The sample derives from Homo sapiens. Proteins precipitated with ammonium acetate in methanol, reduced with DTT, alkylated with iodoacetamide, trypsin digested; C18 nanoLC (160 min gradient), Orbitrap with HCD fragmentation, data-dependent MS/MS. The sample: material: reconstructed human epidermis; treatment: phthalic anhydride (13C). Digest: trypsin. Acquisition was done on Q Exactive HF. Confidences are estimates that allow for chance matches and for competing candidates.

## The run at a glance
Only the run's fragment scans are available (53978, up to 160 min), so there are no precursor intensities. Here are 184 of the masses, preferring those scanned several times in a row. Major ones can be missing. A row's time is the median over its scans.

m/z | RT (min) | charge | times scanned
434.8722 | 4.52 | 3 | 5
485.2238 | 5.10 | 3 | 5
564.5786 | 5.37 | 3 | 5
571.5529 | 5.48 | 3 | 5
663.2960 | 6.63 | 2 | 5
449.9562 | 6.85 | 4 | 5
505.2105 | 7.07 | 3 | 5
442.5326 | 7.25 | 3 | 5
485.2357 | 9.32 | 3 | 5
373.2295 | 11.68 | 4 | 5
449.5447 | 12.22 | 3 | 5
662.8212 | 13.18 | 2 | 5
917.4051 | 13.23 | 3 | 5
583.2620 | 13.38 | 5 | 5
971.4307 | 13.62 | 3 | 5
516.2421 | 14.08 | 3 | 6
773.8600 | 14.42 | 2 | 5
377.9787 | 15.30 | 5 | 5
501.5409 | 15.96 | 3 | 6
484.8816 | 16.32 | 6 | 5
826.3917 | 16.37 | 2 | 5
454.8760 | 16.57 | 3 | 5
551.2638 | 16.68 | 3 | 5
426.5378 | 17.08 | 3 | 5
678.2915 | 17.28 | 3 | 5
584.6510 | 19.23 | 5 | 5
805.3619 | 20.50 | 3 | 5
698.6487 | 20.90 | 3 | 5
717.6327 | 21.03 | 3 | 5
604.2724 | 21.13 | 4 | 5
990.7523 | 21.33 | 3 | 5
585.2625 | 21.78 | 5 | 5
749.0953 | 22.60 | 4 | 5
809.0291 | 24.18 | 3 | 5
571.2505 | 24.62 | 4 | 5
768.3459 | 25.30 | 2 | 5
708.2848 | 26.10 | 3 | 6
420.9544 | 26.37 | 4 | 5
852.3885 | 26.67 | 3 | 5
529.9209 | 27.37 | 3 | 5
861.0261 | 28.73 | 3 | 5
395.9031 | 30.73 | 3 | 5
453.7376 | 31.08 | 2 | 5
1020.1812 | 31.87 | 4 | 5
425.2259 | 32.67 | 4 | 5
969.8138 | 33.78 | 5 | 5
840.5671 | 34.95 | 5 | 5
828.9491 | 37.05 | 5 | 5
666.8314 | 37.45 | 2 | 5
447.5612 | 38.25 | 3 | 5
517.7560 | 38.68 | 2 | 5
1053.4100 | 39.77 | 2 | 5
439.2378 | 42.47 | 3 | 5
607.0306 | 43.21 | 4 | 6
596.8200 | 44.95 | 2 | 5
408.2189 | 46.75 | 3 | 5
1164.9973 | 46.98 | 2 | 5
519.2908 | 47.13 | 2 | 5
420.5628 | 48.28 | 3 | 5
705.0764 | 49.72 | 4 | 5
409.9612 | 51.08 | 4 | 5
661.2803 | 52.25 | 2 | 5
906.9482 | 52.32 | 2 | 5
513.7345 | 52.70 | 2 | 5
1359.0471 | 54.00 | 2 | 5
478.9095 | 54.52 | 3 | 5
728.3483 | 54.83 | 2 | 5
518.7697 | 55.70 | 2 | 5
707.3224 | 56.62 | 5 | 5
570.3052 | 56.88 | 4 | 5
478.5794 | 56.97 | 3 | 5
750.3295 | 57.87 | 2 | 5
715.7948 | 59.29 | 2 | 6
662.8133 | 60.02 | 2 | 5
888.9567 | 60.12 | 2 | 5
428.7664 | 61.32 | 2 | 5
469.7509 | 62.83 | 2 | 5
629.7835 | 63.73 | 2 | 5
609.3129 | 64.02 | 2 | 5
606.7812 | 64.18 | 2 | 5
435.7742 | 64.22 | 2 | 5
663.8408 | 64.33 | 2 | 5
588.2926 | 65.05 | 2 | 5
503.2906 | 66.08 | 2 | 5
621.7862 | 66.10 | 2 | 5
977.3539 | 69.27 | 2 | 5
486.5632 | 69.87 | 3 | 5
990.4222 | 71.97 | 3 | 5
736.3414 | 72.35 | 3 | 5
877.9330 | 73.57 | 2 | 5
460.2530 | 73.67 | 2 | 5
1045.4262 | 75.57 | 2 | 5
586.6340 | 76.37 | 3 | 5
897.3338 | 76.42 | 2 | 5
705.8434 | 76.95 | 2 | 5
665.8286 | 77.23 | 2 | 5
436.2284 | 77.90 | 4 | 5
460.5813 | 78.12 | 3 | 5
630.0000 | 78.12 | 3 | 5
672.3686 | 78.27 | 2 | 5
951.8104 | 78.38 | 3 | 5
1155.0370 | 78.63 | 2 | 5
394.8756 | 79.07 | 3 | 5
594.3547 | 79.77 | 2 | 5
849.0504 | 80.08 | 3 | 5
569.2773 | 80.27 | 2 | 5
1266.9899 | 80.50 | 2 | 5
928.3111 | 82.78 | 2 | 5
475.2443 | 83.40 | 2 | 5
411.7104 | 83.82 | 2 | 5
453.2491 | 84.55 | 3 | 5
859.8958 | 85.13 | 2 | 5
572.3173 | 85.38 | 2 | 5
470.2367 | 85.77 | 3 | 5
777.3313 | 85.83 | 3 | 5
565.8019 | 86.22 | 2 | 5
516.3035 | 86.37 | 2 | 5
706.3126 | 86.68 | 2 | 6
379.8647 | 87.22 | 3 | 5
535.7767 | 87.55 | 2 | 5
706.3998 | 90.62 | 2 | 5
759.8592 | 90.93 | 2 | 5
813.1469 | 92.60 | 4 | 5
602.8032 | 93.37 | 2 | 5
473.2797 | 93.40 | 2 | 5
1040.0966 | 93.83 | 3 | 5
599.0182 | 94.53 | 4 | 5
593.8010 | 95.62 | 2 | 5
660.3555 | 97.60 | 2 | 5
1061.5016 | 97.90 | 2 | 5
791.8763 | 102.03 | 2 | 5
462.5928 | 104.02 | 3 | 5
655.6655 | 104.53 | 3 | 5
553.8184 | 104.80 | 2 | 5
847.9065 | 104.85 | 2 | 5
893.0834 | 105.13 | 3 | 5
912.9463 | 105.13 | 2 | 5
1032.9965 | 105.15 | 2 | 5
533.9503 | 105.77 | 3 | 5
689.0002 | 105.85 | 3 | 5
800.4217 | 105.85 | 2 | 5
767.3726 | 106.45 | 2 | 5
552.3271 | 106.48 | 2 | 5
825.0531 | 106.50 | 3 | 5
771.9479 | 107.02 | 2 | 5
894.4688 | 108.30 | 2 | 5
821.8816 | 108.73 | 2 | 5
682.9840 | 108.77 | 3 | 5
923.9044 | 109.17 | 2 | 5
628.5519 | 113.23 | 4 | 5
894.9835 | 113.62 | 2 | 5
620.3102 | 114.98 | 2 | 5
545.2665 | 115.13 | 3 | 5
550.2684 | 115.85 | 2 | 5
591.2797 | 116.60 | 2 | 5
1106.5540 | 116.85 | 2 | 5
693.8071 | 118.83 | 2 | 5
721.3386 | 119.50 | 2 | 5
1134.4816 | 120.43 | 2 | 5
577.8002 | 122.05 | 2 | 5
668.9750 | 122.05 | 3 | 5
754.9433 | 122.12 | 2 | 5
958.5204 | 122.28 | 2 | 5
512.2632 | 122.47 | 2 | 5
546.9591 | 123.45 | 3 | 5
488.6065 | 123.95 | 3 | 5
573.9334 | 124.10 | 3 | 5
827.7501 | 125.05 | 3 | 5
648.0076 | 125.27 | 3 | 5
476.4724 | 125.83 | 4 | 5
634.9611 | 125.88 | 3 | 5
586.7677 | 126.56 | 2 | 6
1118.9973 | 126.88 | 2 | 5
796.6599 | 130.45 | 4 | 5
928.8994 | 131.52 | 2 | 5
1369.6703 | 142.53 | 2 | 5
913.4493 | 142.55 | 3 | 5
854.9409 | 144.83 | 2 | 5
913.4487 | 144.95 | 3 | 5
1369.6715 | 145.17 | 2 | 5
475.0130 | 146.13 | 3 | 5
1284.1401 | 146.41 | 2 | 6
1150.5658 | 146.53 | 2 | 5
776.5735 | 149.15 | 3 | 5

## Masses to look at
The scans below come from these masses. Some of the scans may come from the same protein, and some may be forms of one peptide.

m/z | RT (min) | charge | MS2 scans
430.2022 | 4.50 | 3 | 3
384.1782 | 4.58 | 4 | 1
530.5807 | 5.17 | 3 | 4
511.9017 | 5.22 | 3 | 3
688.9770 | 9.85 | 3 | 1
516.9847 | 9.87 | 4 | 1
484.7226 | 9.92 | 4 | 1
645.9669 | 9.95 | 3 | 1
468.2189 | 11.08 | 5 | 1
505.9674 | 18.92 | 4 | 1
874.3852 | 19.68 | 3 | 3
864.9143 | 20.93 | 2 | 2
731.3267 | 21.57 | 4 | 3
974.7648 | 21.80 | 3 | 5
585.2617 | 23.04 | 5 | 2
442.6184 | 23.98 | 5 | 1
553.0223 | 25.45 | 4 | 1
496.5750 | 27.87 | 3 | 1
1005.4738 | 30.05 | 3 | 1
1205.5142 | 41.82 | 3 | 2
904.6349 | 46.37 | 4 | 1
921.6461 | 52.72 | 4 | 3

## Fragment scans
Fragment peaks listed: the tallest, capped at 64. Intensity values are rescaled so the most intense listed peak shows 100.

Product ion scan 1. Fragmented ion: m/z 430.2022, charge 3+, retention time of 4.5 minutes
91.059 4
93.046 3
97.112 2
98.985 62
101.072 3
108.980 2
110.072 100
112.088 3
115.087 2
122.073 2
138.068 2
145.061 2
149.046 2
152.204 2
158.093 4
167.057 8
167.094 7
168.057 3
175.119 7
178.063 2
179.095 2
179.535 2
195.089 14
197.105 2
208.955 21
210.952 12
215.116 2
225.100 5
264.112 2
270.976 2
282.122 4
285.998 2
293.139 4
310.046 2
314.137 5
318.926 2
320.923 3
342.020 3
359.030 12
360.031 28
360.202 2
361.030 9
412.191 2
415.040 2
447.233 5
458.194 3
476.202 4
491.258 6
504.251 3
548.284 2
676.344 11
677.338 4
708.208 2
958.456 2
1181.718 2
Identified fragments:
- 101.07: immonium Q
- 110.07: immonium H
- 112.09: immonium R-NH3
- 158.09: y1-NH3
- 167.09: a2
- 175.12: y1
- 195.09: b2
- 264.11: int. GHS-H2O
- 282.12: int. GHS
- 314.14: b3-H2O
- 458.19: b5-H2O
- 476.20: b5
- 491.26: y4
- 676.34: y6
Best candidate: HGHSGHGQSTQR
Est. probability: 0.90
From: Filaggrin-2 (FLG2, Q5D862)

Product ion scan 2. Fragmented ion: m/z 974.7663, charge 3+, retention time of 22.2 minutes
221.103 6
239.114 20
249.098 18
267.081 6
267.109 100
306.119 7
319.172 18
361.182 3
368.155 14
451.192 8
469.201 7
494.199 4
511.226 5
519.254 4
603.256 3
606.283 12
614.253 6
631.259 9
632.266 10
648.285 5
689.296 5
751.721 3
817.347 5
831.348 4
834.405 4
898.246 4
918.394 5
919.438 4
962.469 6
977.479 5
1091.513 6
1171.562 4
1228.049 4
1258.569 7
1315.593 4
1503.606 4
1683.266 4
Identified fragments:
- 239.11: a2
- 249.10: b2-H2O
- 267.11: b2
- 319.17: y3
- 368.16: b3
- 451.19: b4-H2O
- 469.20: b4
- 614.25: b5-H2O
- 632.27: b5
- 817.35: b7
- 918.39: b8
- 977.48: y9
- 1171.56: y11
Best candidate: HETTYGQTGEATGHGHSGHGQSTQR[Deamidated]GSR
Est. probability: 0.85
From: Filaggrin-2 (FLG2, Q5D862)

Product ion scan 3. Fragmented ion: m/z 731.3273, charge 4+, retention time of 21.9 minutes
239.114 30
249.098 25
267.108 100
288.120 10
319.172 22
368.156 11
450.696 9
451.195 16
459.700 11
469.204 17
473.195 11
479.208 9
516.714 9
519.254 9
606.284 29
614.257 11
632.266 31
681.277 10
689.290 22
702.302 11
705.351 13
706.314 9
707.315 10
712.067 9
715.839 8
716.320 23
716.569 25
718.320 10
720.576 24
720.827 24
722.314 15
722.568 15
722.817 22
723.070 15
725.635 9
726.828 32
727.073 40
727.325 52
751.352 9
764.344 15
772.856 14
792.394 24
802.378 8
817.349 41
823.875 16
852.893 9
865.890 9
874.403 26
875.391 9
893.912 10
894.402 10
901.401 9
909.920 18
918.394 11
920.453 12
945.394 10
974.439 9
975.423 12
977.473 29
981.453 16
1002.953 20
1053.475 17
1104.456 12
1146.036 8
The same neutral mass as scan 2, in a different charge state and at about the same time. Shared peaks include that scan's b2, b3, b4, b5, b7, b8, y3 and y9.
Identified fragments:
- 239.11: a2
- 249.10: b2-H2O
- 267.11: b2
- 288.12: int. TGE
- 319.17: y3
- 368.16: b3
- 450.70: b8-H2O²⁺
- 451.20: b4-H2O
- 459.70: b8²⁺
- 469.20: b4
- 479.21: b9-H2O²⁺
- 614.26: b5-H2O
- 632.27: b5
- 689.29: b6
- 718.32: y14-NH3²⁺
- 727.07: precursor-NH3⁴⁺
- 727.33: precursor-NH3⁴⁺ iso1
- 764.34: y23³⁺
- 792.39: y7
- 817.35: b7
- 823.88: y16²⁺
- 865.89: y17-NH3²⁺
- 874.40: y17²⁺
- 901.40: y18-NH3²⁺
- 909.92: y18²⁺
- 918.39: b8
- 920.45: y8
- 974.44: y19²⁺
- 975.42: b9
- 977.47: y9
- 1002.95: y20²⁺
- 1053.48: y21²⁺
- 1104.46: b10
Best candidate: HETTYGQTGEATGHGHSGHGQSTQR[Deamidated]GSR
Est. probability: 0.90
From: Filaggrin-2 (FLG2, Q5D862)

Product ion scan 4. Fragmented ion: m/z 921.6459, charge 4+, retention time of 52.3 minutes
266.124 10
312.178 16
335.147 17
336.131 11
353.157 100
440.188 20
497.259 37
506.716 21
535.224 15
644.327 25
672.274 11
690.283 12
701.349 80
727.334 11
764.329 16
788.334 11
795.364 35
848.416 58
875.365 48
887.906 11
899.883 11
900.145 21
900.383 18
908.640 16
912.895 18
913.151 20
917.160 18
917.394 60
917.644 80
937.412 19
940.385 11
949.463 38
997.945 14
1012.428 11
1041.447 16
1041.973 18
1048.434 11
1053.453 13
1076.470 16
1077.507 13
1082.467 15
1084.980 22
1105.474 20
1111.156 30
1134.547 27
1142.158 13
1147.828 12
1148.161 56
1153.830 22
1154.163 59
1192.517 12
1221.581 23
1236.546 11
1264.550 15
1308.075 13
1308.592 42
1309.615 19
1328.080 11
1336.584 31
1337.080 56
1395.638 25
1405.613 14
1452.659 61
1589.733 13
Identified fragments:
- 266.12: int. HQ
- 312.18: y2
- 335.15: b3-H2O
- 336.13: b3-NH3
- 353.16: b3
- 440.19: b4
- 497.26: y4
- 506.72: b9²⁺
- 535.22: b10²⁺
- 644.33: y5
- 672.27: b6-H2O
- 690.28: b6
- 701.35: y6
- 795.36: y15²⁺
- 848.42: y7
- 875.37: b8
- 887.91: y17²⁺
- 899.88: y35⁴⁺
- 917.39: precursor-NH3⁴⁺
- 917.64: precursor-NH3⁴⁺ iso1
- 949.46: y8
- 997.95: y19²⁺
- 1012.43: b9
- 1076.47: y21-NH3²⁺
- 1084.98: y21²⁺
- 1111.16: y33³⁺
- 1134.55: y10
- 1153.83: y34³⁺
- 1154.16: y34³⁺ iso1
- 1192.52: y23²⁺
- 1221.58: y11
- 1264.55: y25²⁺
- 1308.08: y26²⁺
- 1328.08: y27-NH3²⁺
- 1336.58: y27²⁺
- 1337.08: y27²⁺ iso1
- 1395.64: y13
- 1452.66: y14
- 1589.73: y15
Best candidate: SHQSSYGQHGSGSSQSSGYGQHGSSSGQTFGFGQHR
Est. probability: 0.99
From: Filaggrin-2 (FLG2, Q5D862)

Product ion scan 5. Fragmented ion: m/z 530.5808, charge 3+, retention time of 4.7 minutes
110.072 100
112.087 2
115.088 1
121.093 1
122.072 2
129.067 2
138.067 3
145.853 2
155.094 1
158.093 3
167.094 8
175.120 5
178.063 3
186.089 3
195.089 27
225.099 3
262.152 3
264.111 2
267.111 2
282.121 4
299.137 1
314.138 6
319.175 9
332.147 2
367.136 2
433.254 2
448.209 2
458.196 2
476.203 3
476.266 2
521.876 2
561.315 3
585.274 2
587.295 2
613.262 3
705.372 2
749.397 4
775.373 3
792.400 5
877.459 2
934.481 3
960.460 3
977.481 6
Relative to scan 3, this peptide measures about 1332.56 Da lighter. Shared peaks include that scan's y3, y7 and y9.
Identified fragments:
- 110.07: immonium H
- 112.09: immonium R-NH3
- 158.09: y1-NH3
- 167.09: a2
- 175.12: y1
- 186.09: int. GQ
- 195.09: b2
- 225.10: int. HS
- 262.15: y2
- 264.11: int. GHS-H2O
- 282.12: int. GHS
- 314.14: b3-H2O
- 319.18: y3
- 332.15: b3
- 448.21: a5
- 458.20: b5-H2O
- 476.20: b5
- 476.27: y4
- 587.30: y5-NH3
- 613.26: b6
- 705.37: y6
- 775.37: y7-NH3
- 792.40: y7
- 960.46: y9-NH3
- 977.48: y9
Best candidate: HGHSGHGQSTQR[Deamidated]GSR
Est. probability: 0.90
From: Filaggrin-2 (FLG2, Q5D862)

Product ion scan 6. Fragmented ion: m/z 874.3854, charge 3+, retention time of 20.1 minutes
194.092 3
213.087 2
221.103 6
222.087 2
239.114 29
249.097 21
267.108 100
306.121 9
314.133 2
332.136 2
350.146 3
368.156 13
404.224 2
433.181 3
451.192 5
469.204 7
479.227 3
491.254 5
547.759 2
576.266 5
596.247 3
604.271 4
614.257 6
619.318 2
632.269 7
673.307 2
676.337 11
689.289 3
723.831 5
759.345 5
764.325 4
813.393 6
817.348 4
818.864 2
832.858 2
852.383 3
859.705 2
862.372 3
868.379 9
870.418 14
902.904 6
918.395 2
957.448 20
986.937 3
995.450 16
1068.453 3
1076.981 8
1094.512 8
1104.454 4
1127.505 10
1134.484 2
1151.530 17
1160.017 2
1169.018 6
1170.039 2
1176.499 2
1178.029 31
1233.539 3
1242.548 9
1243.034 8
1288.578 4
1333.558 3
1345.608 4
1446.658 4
Relative to scan 2, the neutral mass is about 301.14 Da lighter. Recurring here: scan 2's b2, b3, b4, b5, b7 and b8. Shifted by that mass: scan 2's y9 to 676.34 (y6 here), y11 to 870.42 (y8 here).
Identified fragments:
- 239.11: a2
- 249.10: b2-H2O
- 267.11: b2
- 350.15: b3-H2O
- 368.16: b3
- 404.22: y3
- 451.19: b4-H2O
- 469.20: b4
- 479.23: y9²⁺
- 491.25: y4
- 547.76: y10²⁺
- 576.27: y11²⁺
- 604.27: a5
- 614.26: b5-H2O
- 619.32: y5
- 632.27: b5
- 673.31: y13²⁺
- 676.34: y6
- 689.29: b6
- 723.83: y14²⁺
- 759.35: y15²⁺
- 764.33: b15²⁺
- 813.39: y7
- 817.35: b7
- 832.86: b16²⁺
- 852.38: y17²⁺
- 868.38: precursor-H2O³⁺
- 870.42: y8
- 902.90: y18²⁺
- 918.40: b8
- 957.45: y9
- 986.94: y20-NH3²⁺
- 995.45: y20²⁺
- 1068.45: y21-NH3²⁺
- 1076.98: y21²⁺
- 1094.51: y10
- 1104.45: b10
- 1127.51: y22²⁺
- 1151.53: y11
- 1169.02: y23-H2O²⁺
- 1178.03: y23²⁺
- 1233.54: y24-H2O²⁺
- 1242.55: y24²⁺
- 1288.58: y12
- 1333.56: b13
- 1345.61: y13
- 1446.66: y14
Best candidate: HETTYGQTGEATGHGHSGHGQSTQR
Est. probability: 0.99
From: Filaggrin-2 (FLG2, Q5D862)

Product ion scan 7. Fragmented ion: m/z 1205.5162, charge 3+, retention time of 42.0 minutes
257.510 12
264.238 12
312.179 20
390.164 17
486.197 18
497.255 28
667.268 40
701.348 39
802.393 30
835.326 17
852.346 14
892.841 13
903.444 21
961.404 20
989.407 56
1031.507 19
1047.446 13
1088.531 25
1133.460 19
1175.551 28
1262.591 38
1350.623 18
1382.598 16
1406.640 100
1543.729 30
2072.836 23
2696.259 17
Identified fragments:
- 312.18: y2
- 390.16: b4
- 486.20: b5-H2O
- 497.26: y4
- 667.27: b6
- 701.35: y6
- 802.39: y7
- 835.33: b8-NH3
- 852.35: b8
- 903.44: y8
- 989.41: b9
- 1031.51: y9
- 1088.53: y10
- 1133.46: b11
- 1175.55: y11
- 1262.59: y12
- 1406.64: y14
- 1543.73: y15
Best candidate: SSQSNYGQHGSGSSQSSGYGQHGSSSGQTTGFGQHR
Est. probability: 0.90
From: Filaggrin-2 (FLG2, Q5D862)

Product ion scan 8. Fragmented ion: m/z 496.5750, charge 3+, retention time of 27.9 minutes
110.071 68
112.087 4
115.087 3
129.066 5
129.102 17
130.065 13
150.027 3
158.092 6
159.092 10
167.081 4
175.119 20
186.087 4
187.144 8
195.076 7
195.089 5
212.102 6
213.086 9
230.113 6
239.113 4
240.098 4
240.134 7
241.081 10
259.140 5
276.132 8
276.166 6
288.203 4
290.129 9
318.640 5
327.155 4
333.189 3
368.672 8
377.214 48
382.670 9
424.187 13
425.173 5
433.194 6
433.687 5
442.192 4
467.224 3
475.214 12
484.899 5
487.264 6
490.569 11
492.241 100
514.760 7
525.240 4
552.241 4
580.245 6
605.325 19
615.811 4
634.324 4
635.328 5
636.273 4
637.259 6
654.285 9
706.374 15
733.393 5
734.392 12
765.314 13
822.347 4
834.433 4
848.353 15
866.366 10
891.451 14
Identified fragments:
- 110.07: immonium H
- 112.09: immonium R-NH3
- 158.09: y1-NH3
- 175.12: y1
- 186.09: int. GQ
- 195.09: int. HG
- 230.11: a2
- 239.11: int. TH
- 240.10: b2-H2O
- 241.08: b2-NH3
- 259.14: y2-NH3
- 276.17: y2
- 290.13: b5-H2O²⁺
- 318.64: b6-H2O²⁺
- 377.21: y3
- 382.67: b7-H2O²⁺
- 433.19: b8-H2O²⁺
- 433.69: b8-NH3²⁺
- 475.21: y4-NH3
- 490.57: precursor-H2O³⁺
- 492.24: y4
- 514.76: y9²⁺
- 605.33: y5
- 615.81: y11²⁺
- 636.27: b6-H2O
- 637.26: b6-NH3
- 654.29: b6
- 706.37: y6
- 765.31: b7-NH3
- 834.43: y7
- 866.37: b8-NH3
- 891.45: y8
Best candidate: QETTHGQTIN[Deamidated]TTR
Est. probability: 0.99
From: Filaggrin-2 (FLG2, Q5D862)

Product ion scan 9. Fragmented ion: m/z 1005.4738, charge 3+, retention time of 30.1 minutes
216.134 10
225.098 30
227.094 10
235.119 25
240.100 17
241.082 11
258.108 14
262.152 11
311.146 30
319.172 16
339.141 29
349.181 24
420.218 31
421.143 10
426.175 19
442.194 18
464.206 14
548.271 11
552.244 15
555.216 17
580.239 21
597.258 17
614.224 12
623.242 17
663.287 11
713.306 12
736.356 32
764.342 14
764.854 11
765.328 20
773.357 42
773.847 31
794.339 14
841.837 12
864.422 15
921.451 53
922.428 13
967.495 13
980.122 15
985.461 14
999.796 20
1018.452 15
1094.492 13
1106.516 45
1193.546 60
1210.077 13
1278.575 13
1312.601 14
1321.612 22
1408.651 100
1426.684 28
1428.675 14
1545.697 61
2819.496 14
Identified fragments:
- 225.10: int. HS
- 240.10: b2-H2O
- 241.08: b2-NH3
- 258.11: b2
- 262.15: y2
- 319.17: y3
- 420.22: y4
- 442.19: b8²⁺
- 548.27: y5
- 580.24: b5-NH3
- 597.26: b5
- 736.36: y7
- 764.34: b7-H2O
- 764.85: y15-NH3²⁺
- 765.33: b7-NH3
- 773.36: y15²⁺
- 864.42: y8
- 921.45: y9
- 1106.52: y11
- 1193.55: y12
- 1312.60: b12
- 1321.61: y13
- 1408.65: y14
- 1545.70: y15
Best candidate: QETTHGQTINTTRHSQSGQGQSTQTGSR selected as M+1
Est. probability: 0.95
From: Filaggrin-2 (FLG2, Q5D862)

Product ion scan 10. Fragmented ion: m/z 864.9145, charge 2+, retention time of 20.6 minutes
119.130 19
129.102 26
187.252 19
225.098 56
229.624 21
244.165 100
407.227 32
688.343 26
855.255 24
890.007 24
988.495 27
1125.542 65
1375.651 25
Identified fragments:
- 129.10: y1-H2O
- 225.10: b2
- 244.17: y2
- 407.23: y3
- 688.34: y6
- 988.50: y9
- 1125.54: y10
Best candidate: HSEHIHTQAGSHYPK
Est. probability: 0.90
From: Filaggrin-2 (FLG2, Q5D862)

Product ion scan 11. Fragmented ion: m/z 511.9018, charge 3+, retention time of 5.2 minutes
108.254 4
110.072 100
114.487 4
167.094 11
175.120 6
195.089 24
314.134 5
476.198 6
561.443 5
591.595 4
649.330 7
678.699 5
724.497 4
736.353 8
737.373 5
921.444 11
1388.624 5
Identified fragments:
- 110.07: immonium H
- 167.09: a2
- 175.12: y1
- 195.09: b2
- 314.13: b3-H2O
- 476.20: b5
- 649.33: y6
- 921.44: y9
Best candidate: HGHSGHGQSTQTGSR
Est. probability: 0.90
From: Filaggrin-2 (FLG2, Q5D862)

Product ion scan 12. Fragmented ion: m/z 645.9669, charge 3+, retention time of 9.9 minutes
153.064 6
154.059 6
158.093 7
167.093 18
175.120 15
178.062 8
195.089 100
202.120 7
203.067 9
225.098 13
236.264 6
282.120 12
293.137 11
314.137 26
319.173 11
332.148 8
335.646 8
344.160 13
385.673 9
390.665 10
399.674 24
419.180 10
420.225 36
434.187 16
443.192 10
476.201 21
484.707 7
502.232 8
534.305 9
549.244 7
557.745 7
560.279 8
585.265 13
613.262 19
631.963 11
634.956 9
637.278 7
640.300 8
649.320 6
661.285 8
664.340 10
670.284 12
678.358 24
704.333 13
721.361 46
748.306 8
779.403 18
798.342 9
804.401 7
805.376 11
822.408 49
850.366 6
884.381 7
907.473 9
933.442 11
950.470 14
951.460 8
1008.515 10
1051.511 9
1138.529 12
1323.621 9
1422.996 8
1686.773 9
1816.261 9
Relative to scan 11, this peptide measures about 402.20 Da heavier. Recurring here: that scan's b2, b5 and y1. Moved by the same mass: that scan's y6 to 1051.51 (y10 here), y9 to 1323.62 (y13 here).
Identified fragments:
- 158.09: y1-NH3
- 167.09: a2
- 175.12: y1
- 195.09: b2
- 225.10: int. HS
- 282.12: int. GHS
- 314.14: b3-H2O
- 319.17: y3
- 332.15: b3
- 335.65: b7²⁺
- 390.67: b8-H2O²⁺
- 399.67: b8²⁺
- 419.18: b4
- 420.23: y4
- 434.19: b9-H2O²⁺
- 443.19: b9²⁺
- 476.20: b5
- 484.71: b10-H2O²⁺
- 557.75: b11²⁺
- 560.28: y5-NH3
- 585.27: a6
- 613.26: b6
- 664.34: y6
- 670.28: b7
- 704.33: y7-NH3
- 721.36: y7
- 798.34: b8
- 804.40: y8-H2O
- 805.38: y8-NH3
- 822.41: y8
- 933.44: y9-NH3
- 950.47: y9
- 1051.51: y10
- 1323.62: y13
Best candidate: HGHSGHGQSTQTGSR[Deamidated]TSGR
Est. probability: 0.90
From: Filaggrin-2 (FLG2, Q5D862)

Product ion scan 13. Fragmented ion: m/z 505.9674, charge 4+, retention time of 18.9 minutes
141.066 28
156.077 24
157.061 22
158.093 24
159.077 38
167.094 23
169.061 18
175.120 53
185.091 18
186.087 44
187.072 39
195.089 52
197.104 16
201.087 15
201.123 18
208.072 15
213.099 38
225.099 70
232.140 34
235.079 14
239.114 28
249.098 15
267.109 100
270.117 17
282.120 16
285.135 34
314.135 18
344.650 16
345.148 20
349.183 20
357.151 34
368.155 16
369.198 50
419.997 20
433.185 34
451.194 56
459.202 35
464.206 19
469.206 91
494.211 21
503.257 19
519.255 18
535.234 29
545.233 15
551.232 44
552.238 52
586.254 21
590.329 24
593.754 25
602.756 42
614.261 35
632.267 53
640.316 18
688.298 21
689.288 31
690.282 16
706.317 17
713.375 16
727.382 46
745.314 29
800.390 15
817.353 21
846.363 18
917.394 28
Compared with scan 6, this peptide measures about 600.29 Da lighter. Recurring here: that scan's b2, b3, b4, b5, b6 and b7. Shifted by that mass: that scan's y7 to 213.10 (y2 here), y8 to 270.12 (y3 here), y9 to 357.15 (y4 here), y10 to 494.21 (y5 here), y11 to 551.23 (y6 here).
Identified fragments:
- 141.07: int. TG-H2O
- 158.09: int. GQ-CO
- 159.08: int. TG
- 169.06: int. GE-H2O
- 186.09: int. GQ
- 187.07: int. GE
- 195.09: y2-H2O
- 197.10: int. HS-CO
- 201.09: int. EA
- 213.10: y2
- 225.10: int. HS
- 239.11: a2
- 249.10: b2-H2O
- 267.11: b2
- 270.12: y3
- 282.12: int. GHS
- 344.65: y7²⁺
- 345.15: b6²⁺
- 357.15: y4
- 368.16: b3
- 451.19: b4-H2O
- 459.20: y10²⁺
- 469.21: b4
- 494.21: y5
- 551.23: y6
- 552.24: y12²⁺
- 593.75: y13-H2O²⁺
- 602.76: y13²⁺
- 614.26: b5-H2O
- 632.27: b5
- 688.30: y7
- 689.29: b6
- 745.31: y8
- 817.35: b7
- 846.36: y9
- 917.39: y10
Best candidate: HETTYGQTGEATGHGHSGHG
Est. probability: 0.99
From: Filaggrin-2 (FLG2, Q5D862)

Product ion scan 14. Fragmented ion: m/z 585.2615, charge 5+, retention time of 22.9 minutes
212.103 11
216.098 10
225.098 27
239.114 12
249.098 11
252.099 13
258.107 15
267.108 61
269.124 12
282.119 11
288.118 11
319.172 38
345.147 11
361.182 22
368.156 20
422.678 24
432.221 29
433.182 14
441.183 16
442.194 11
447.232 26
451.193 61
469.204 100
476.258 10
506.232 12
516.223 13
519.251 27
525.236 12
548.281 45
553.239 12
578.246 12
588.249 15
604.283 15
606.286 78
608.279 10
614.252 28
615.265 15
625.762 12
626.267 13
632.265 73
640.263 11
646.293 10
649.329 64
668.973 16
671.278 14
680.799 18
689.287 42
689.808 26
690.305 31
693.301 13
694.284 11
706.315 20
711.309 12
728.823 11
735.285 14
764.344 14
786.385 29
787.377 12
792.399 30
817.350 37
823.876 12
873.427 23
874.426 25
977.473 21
Identified fragments:
- 216.10: int. QS
- 225.10: int. HS
- 239.11: a2
- 249.10: b2-H2O
- 258.11: int. GEA
- 267.11: b2
- 282.12: int. GHS
- 288.12: int. TGE
- 319.17: y3
- 345.15: b6²⁺
- 368.16: b3
- 451.19: b4-H2O
- 469.20: b4
- 476.26: y4
- 588.25: b11²⁺
- 614.25: b5-H2O
- 632.27: b5
- 668.97: y20³⁺
- 671.28: b6-H2O
- 689.29: b6
- 689.81: y13-NH3²⁺
- 690.31: y13-NH3²⁺ iso1
- 764.34: y23³⁺
- 792.40: y7
- 817.35: b7
- 823.88: y16²⁺
- 977.47: y9
Best candidate: HETTYGQTGEATGHGHSGHGQSTQR[Deamidated]GSR
Est. probability: 0.40
From: Filaggrin-2 (FLG2, Q5D862), if the peptide is right

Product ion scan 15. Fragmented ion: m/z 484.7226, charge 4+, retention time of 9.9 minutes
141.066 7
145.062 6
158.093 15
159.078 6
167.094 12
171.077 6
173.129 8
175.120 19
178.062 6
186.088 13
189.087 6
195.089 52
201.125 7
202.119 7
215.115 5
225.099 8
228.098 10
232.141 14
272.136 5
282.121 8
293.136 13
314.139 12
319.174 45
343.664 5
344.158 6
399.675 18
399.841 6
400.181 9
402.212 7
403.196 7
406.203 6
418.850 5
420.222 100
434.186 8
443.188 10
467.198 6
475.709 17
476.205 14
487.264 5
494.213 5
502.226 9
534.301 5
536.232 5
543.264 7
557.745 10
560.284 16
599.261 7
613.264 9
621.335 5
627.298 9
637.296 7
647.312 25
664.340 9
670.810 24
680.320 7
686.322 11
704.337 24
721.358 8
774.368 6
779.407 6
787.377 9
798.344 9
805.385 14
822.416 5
The same neutral mass as scan 12, in a different charge state and at about the same time. Recurring here: scan 12's b9²⁺, b11²⁺, y1, y3, y4, y6, y7 and y8.
Identified fragments:
- 141.07: int. TG-H2O
- 145.06: int. SG
- 158.09: y1-NH3
- 159.08: int. TG
- 167.09: a2
- 171.08: int. ST-H2O
- 175.12: y1
- 186.09: int. GQ
- 189.09: int. ST
- 195.09: b2
- 215.12: y2-NH3
- 225.10: int. HS
- 232.14: y2
- 282.12: int. GHS
- 314.14: b3-H2O
- 319.17: y3
- 399.68: b8²⁺
- 402.21: y4-H2O
- 403.20: y4-NH3
- 420.22: y4
- 434.19: b9-H2O²⁺
- 443.19: b9²⁺
- 476.21: b5
- 557.75: b11²⁺
- 560.28: y5-NH3
- 599.26: b12-H2O²⁺
- 613.26: b6
- 647.31: y6-NH3
- 664.34: y6
- 704.34: y7-NH3
- 721.36: y7
- 798.34: b8
- 805.39: y8-NH3
- 822.42: y8
Best candidate: HGHSGHGQSTQTGSR[Deamidated]TSGR
Est. probability: 0.90
From: Filaggrin-2 (FLG2, Q5D862)

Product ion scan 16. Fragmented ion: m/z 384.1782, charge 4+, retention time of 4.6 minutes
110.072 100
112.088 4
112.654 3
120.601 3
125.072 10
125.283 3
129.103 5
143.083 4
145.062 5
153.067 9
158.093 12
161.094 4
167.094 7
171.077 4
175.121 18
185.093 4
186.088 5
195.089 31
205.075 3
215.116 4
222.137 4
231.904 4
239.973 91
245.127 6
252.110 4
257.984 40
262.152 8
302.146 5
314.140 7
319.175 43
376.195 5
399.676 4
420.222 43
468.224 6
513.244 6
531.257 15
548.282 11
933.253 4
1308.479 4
Compared with scan 15, this peptide measures about 402.18 Da lighter. The peaks in common include that scan's b2, b8²⁺ and y1. Moved by the same mass: scan 15's y7 to 319.18 (y3 here).
Identified fragments:
- 110.07: immonium H
- 112.09: immonium R-NH3
- 145.06: int. SG
- 158.09: y1-NH3
- 167.09: a2
- 175.12: y1
- 186.09: int. GQ
- 195.09: b2
- 245.13: y2-NH3
- 252.11: int. GHG
- 262.15: y2
- 302.15: y3-NH3
- 314.14: b3-H2O
- 319.18: y3
- 399.68: b8²⁺
- 420.22: y4
- 531.26: y5-NH3
- 548.28: y5
Best candidate: HGHSGHGQSTQTGSR
Est. probability: 0.99
From: Filaggrin-2 (FLG2, Q5D862)

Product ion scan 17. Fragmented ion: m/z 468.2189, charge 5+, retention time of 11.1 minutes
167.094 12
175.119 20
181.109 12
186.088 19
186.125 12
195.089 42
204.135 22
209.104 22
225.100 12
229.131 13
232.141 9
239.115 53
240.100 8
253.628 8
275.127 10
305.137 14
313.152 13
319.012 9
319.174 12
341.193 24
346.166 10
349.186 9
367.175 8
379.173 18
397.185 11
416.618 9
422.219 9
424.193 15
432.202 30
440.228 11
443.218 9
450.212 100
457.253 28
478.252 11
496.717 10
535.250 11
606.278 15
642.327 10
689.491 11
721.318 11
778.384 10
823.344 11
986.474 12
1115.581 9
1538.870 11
Identified fragments:
- 167.09: a2
- 186.13: y2-H2O
- 195.09: b2
- 204.14: y2
- 341.19: y3
- 346.17: int. HAH
- 379.17: b4-H2O
- 397.19: b4
- 424.19: int. THGQ
- 478.25: y4
- 496.72: b10²⁺
- 778.38: y6
- 986.47: y8
Best candidate: HGTTHGQTGDTTRHAHYHHGK selected as M+1
Est. probability: 0.75
Next best: HGTTHGQ[Deamidated]TGDTTRHAHYHHGK (0.15)
From: Filaggrin-2 (FLG2, Q5D862)

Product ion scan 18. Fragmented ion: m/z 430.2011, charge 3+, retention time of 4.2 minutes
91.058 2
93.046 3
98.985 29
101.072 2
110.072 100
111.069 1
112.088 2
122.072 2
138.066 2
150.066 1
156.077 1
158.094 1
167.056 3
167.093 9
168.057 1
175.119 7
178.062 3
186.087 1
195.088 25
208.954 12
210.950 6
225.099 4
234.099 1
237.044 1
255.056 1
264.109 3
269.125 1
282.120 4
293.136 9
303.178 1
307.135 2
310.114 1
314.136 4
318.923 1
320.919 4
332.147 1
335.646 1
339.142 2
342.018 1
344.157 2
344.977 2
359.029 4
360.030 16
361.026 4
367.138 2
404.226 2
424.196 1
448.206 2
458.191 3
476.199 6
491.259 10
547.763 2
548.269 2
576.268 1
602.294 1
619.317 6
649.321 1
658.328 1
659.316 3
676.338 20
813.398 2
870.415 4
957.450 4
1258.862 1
Same precursor as scan 1 and at about the same time. The peaks in common include scan 1's b2, b5, y1, y4 and y6.
Identified fragments:
- 101.07: immonium Q
- 110.07: immonium H
- 112.09: immonium R-NH3
- 158.09: y1-NH3
- 167.09: a2
- 175.12: y1
- 186.09: int. GQ
- 195.09: b2
- 225.10: int. HS
- 264.11: int. GHS-H2O
- 282.12: int. GHS
- 303.18: y2
- 307.14: b6²⁺
- 314.14: b3-H2O
- 332.15: b3
- 335.65: b7²⁺
- 339.14: int. GHSG
- 404.23: y3
- 424.20: precursor-H2O³⁺
- 448.21: a5
- 458.19: b5-H2O
- 476.20: b5
- 491.26: y4
- 547.76: y10²⁺
- 548.27: y10²⁺ iso1
- 576.27: y11²⁺
- 602.29: y5-NH3
- 619.32: y5
- 658.33: y6-H2O
- 659.32: y6-NH3
- 676.34: y6
- 813.40: y7
- 870.42: y8
- 957.45: y9
Best candidate: HGHSGHGQSTQR
Est. probability: 0.99
From: Filaggrin-2 (FLG2, Q5D862)

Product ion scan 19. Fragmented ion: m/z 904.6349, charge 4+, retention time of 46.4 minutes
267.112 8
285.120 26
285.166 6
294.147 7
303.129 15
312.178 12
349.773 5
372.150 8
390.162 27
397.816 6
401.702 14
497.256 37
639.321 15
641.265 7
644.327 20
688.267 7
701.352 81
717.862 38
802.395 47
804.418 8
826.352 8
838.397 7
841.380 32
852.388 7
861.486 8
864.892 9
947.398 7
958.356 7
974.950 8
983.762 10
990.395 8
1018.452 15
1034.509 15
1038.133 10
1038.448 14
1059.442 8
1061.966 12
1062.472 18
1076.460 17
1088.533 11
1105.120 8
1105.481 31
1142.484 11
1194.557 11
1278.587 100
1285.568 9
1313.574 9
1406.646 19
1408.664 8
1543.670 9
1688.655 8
Identified fragments:
- 285.12: b3-H2O
- 303.13: b3
- 312.18: y2
- 372.15: b4-H2O
- 390.16: b4
- 401.70: y7²⁺
- 497.26: y4
- 644.33: y5
- 701.35: y6
- 802.40: y7
- 864.89: y17²⁺
- 974.95: y19²⁺
- 990.40: b9
- 1018.45: y20²⁺
- 1059.44: b33³⁺
- 1061.97: y21²⁺
- 1062.47: y21²⁺ iso1
- 1088.53: y10
- 1105.12: y33³⁺
- 1313.57: y27²⁺
- 1406.65: y14
- 1543.67: y15
Best candidate: SSQSN[Deamidated]YGQHGSGSSQSSGYGQHGSSSGQTTGFGQHR
Est. probability: 0.45
Next best: SSQSNYGQHGSGSSQSSGYGQHGSSSGQTTGFGQHR selected as M+1 (0.25); SSQSNYGQ[Deamidated]HGSGSSQSSGYGQHGSSSGQTTGFGQHR (0.10)
From: Filaggrin-2 (FLG2, Q5D862), if the peptide is right

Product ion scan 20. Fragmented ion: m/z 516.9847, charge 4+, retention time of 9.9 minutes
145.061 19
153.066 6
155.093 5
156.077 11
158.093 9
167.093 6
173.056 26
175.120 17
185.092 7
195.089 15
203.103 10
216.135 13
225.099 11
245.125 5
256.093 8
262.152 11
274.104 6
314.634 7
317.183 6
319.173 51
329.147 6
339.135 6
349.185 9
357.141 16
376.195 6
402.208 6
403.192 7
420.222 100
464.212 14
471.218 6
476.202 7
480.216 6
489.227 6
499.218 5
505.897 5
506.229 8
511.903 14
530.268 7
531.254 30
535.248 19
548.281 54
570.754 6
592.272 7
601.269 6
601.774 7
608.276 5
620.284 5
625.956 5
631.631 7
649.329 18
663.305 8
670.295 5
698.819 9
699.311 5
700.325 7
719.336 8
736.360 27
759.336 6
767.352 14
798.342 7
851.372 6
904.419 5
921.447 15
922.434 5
Relative to scan 16, this peptide measures about 531.23 Da heavier. Recurring here: scan 16's y1, y2, y3, y4 and y5.
Identified fragments:
- 145.06: a2
- 158.09: y1-NH3
- 167.09: int. HG-CO
- 173.06: b2
- 175.12: y1
- 185.09: int. TT-H2O
- 195.09: int. HG
- 203.10: int. TT
- 225.10: int. HS
- 245.13: y2-NH3
- 256.09: b3-H2O
- 262.15: y2
- 274.10: b3
- 319.17: y3
- 357.14: b4-H2O
- 402.21: y4-H2O
- 403.19: y4-NH3
- 420.22: y4
- 511.90: y15³⁺
- 530.27: y5-H2O
- 531.25: y5-NH3
- 548.28: y5
- 631.63: y18³⁺
- 649.33: y6
- 698.82: y14²⁺
- 719.34: y7-NH3
- 736.36: y7
- 759.34: b15²⁺
- 767.35: y15²⁺
- 904.42: y9-NH3
- 921.45: y9
Best candidate: GDTTR[Deamidated]HGHSGHGQSTQTGSR
Est. probability: 0.90
From: Filaggrin-2 (FLG2, Q5D862)

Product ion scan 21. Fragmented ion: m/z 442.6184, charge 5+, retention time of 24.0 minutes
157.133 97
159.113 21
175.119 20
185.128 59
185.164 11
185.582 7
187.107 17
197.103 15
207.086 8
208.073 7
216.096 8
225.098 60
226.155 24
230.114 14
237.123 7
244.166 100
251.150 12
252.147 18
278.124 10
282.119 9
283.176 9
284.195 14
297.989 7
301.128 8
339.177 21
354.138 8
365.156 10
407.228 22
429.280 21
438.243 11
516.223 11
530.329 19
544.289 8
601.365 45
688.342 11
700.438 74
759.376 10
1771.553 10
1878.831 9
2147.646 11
Against scan 10, the neutral mass is about 480.24 Da heavier. Recurring here: that scan's y2, y3 and y6.
Identified fragments:
- 159.11: a2
- 187.11: b2
- 216.10: int. AGS
- 226.16: y2-H2O
- 244.17: y2
- 282.12: int. GSH
- 354.14: int. HSE
- 407.23: y3
- 544.29: y4
- 688.34: y6
- 759.38: y7
Best candidate: VSHRHSEHIHTQ[Deamidated]AGSHYPK
Est. probability: 0.70
Next best: VSHRHSEHIHTQAGSHYPK selected as M+1 (0.15)
From: Filaggrin-2 (FLG2, Q5D862)

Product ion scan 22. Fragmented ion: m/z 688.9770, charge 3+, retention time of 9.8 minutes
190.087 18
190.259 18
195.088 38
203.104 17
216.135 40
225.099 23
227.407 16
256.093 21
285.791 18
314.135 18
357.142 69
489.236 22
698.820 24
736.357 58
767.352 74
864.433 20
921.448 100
Identified fragments:
- 195.09: int. HG
- 203.10: int. TT
- 225.10: int. HS
- 256.09: b3-H2O
- 357.14: b4-H2O
- 698.82: y14²⁺
- 736.36: y7
- 767.35: y15²⁺
- 864.43: y8
- 921.45: y9
Best candidate: GDTTRHGHSGHGQSTQTGSR selected as M+1
Est. probability: 0.90
From: Filaggrin-2 (FLG2, Q5D862)

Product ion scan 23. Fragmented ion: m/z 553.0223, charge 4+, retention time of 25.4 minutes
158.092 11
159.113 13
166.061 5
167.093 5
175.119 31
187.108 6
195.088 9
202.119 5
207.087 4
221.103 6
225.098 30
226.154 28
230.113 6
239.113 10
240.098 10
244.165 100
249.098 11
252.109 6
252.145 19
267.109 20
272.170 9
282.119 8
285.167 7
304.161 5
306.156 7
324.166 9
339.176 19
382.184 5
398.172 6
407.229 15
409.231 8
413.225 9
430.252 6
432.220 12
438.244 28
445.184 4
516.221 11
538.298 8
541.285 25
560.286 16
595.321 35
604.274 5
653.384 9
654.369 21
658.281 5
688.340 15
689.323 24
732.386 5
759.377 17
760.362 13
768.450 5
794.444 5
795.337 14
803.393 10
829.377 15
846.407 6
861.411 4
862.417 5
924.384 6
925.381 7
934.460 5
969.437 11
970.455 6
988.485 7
Identified fragments:
- 159.11: a2
- 187.11: b2
- 226.15: y2-H2O
- 244.17: y2
- 282.12: int. GSH
- 306.16: b3-H2O
- 324.17: b3
- 407.23: y3
- 445.18: int. GSHY
- 688.34: y6
- 759.38: y7
- 970.46: b8
- 988.49: y9
Best candidate: VSHRHSEHIHTQAGSHYPK selected as M+1
Est. probability: 0.80
Next best: VSHRHSEHIHTQ[Deamidated]AGSHYPK (0.10)
From: Filaggrin-2 (FLG2, Q5D862)

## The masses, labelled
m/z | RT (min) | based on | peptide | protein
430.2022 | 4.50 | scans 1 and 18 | HGHSGHGQSTQR | FLG2
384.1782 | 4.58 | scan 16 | HGHSGHGQSTQTGSR | FLG2
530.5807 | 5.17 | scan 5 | HGHSGHGQSTQR[Deamidated]GSR | FLG2
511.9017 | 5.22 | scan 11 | HGHSGHGQSTQTGSR | FLG2
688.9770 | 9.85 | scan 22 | GDTTRHGHSGHGQSTQTGSR selected as M+1 | FLG2
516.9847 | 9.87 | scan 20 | GDTTR[Deamidated]HGHSGHGQSTQTGSR | FLG2
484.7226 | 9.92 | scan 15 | HGHSGHGQSTQTGSR[Deamidated]TSGR | FLG2
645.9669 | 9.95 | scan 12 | HGHSGHGQSTQTGSR[Deamidated]TSGR | FLG2
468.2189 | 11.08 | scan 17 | HGTTHGQTGDTTRHAHYHHGK selected as M+1 (uncertain) | FLG2
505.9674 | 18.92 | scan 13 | HETTYGQTGEATGHGHSGHG | FLG2
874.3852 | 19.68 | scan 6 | HETTYGQTGEATGHGHSGHGQSTQR | FLG2
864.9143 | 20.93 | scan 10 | HSEHIHTQAGSHYPK | FLG2
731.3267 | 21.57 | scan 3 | HETTYGQTGEATGHGHSGHGQSTQR[Deamidated]GSR | FLG2
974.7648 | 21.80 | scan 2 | HETTYGQTGEATGHGHSGHGQSTQR[Deamidated]GSR | FLG2
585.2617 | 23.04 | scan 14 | HETTYGQTGEATGHGHSGHGQSTQR[Deamidated]GSR (only a guess) | FLG2, if the peptide is right
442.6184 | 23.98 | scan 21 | VSHRHSEHIHTQ[Deamidated]AGSHYPK (uncertain) | FLG2
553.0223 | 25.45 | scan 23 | VSHRHSEHIHTQAGSHYPK selected as M+1 (uncertain) | FLG2
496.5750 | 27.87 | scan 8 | QETTHGQTIN[Deamidated]TTR | FLG2
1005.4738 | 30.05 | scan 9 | QETTHGQTINTTRHSQSGQGQSTQTGSR selected as M+1 | FLG2
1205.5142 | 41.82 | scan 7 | SSQSNYGQHGSGSSQSSGYGQHGSSSGQTTGFGQHR | FLG2
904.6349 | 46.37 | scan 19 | SSQSN[Deamidated]YGQHGSGSSQSSGYGQHGSSSGQTTGFGQHR (only a guess) | FLG2, if the peptide is right
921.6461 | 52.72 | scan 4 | SHQSSYGQHGSGSSQSSGYGQHGSSSGQTFGFGQHR | FLG2

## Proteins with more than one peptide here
- Scans 1, 2, 3, 4, 5, 6, 7, 8, 9, 10, 11, 12, 13, 15, 16, 17, 18, 20, 21, 22 and 23: 15 peptides of Filaggrin-2 (FLG2, Q5D862). These scans cover residues 917-952, 994-1029, 1236-1263, 1284-1302, 1319-1342, 1388-1415 and 1465-1485 of its 2391 residues. Scans 14 and 19 may belong here too.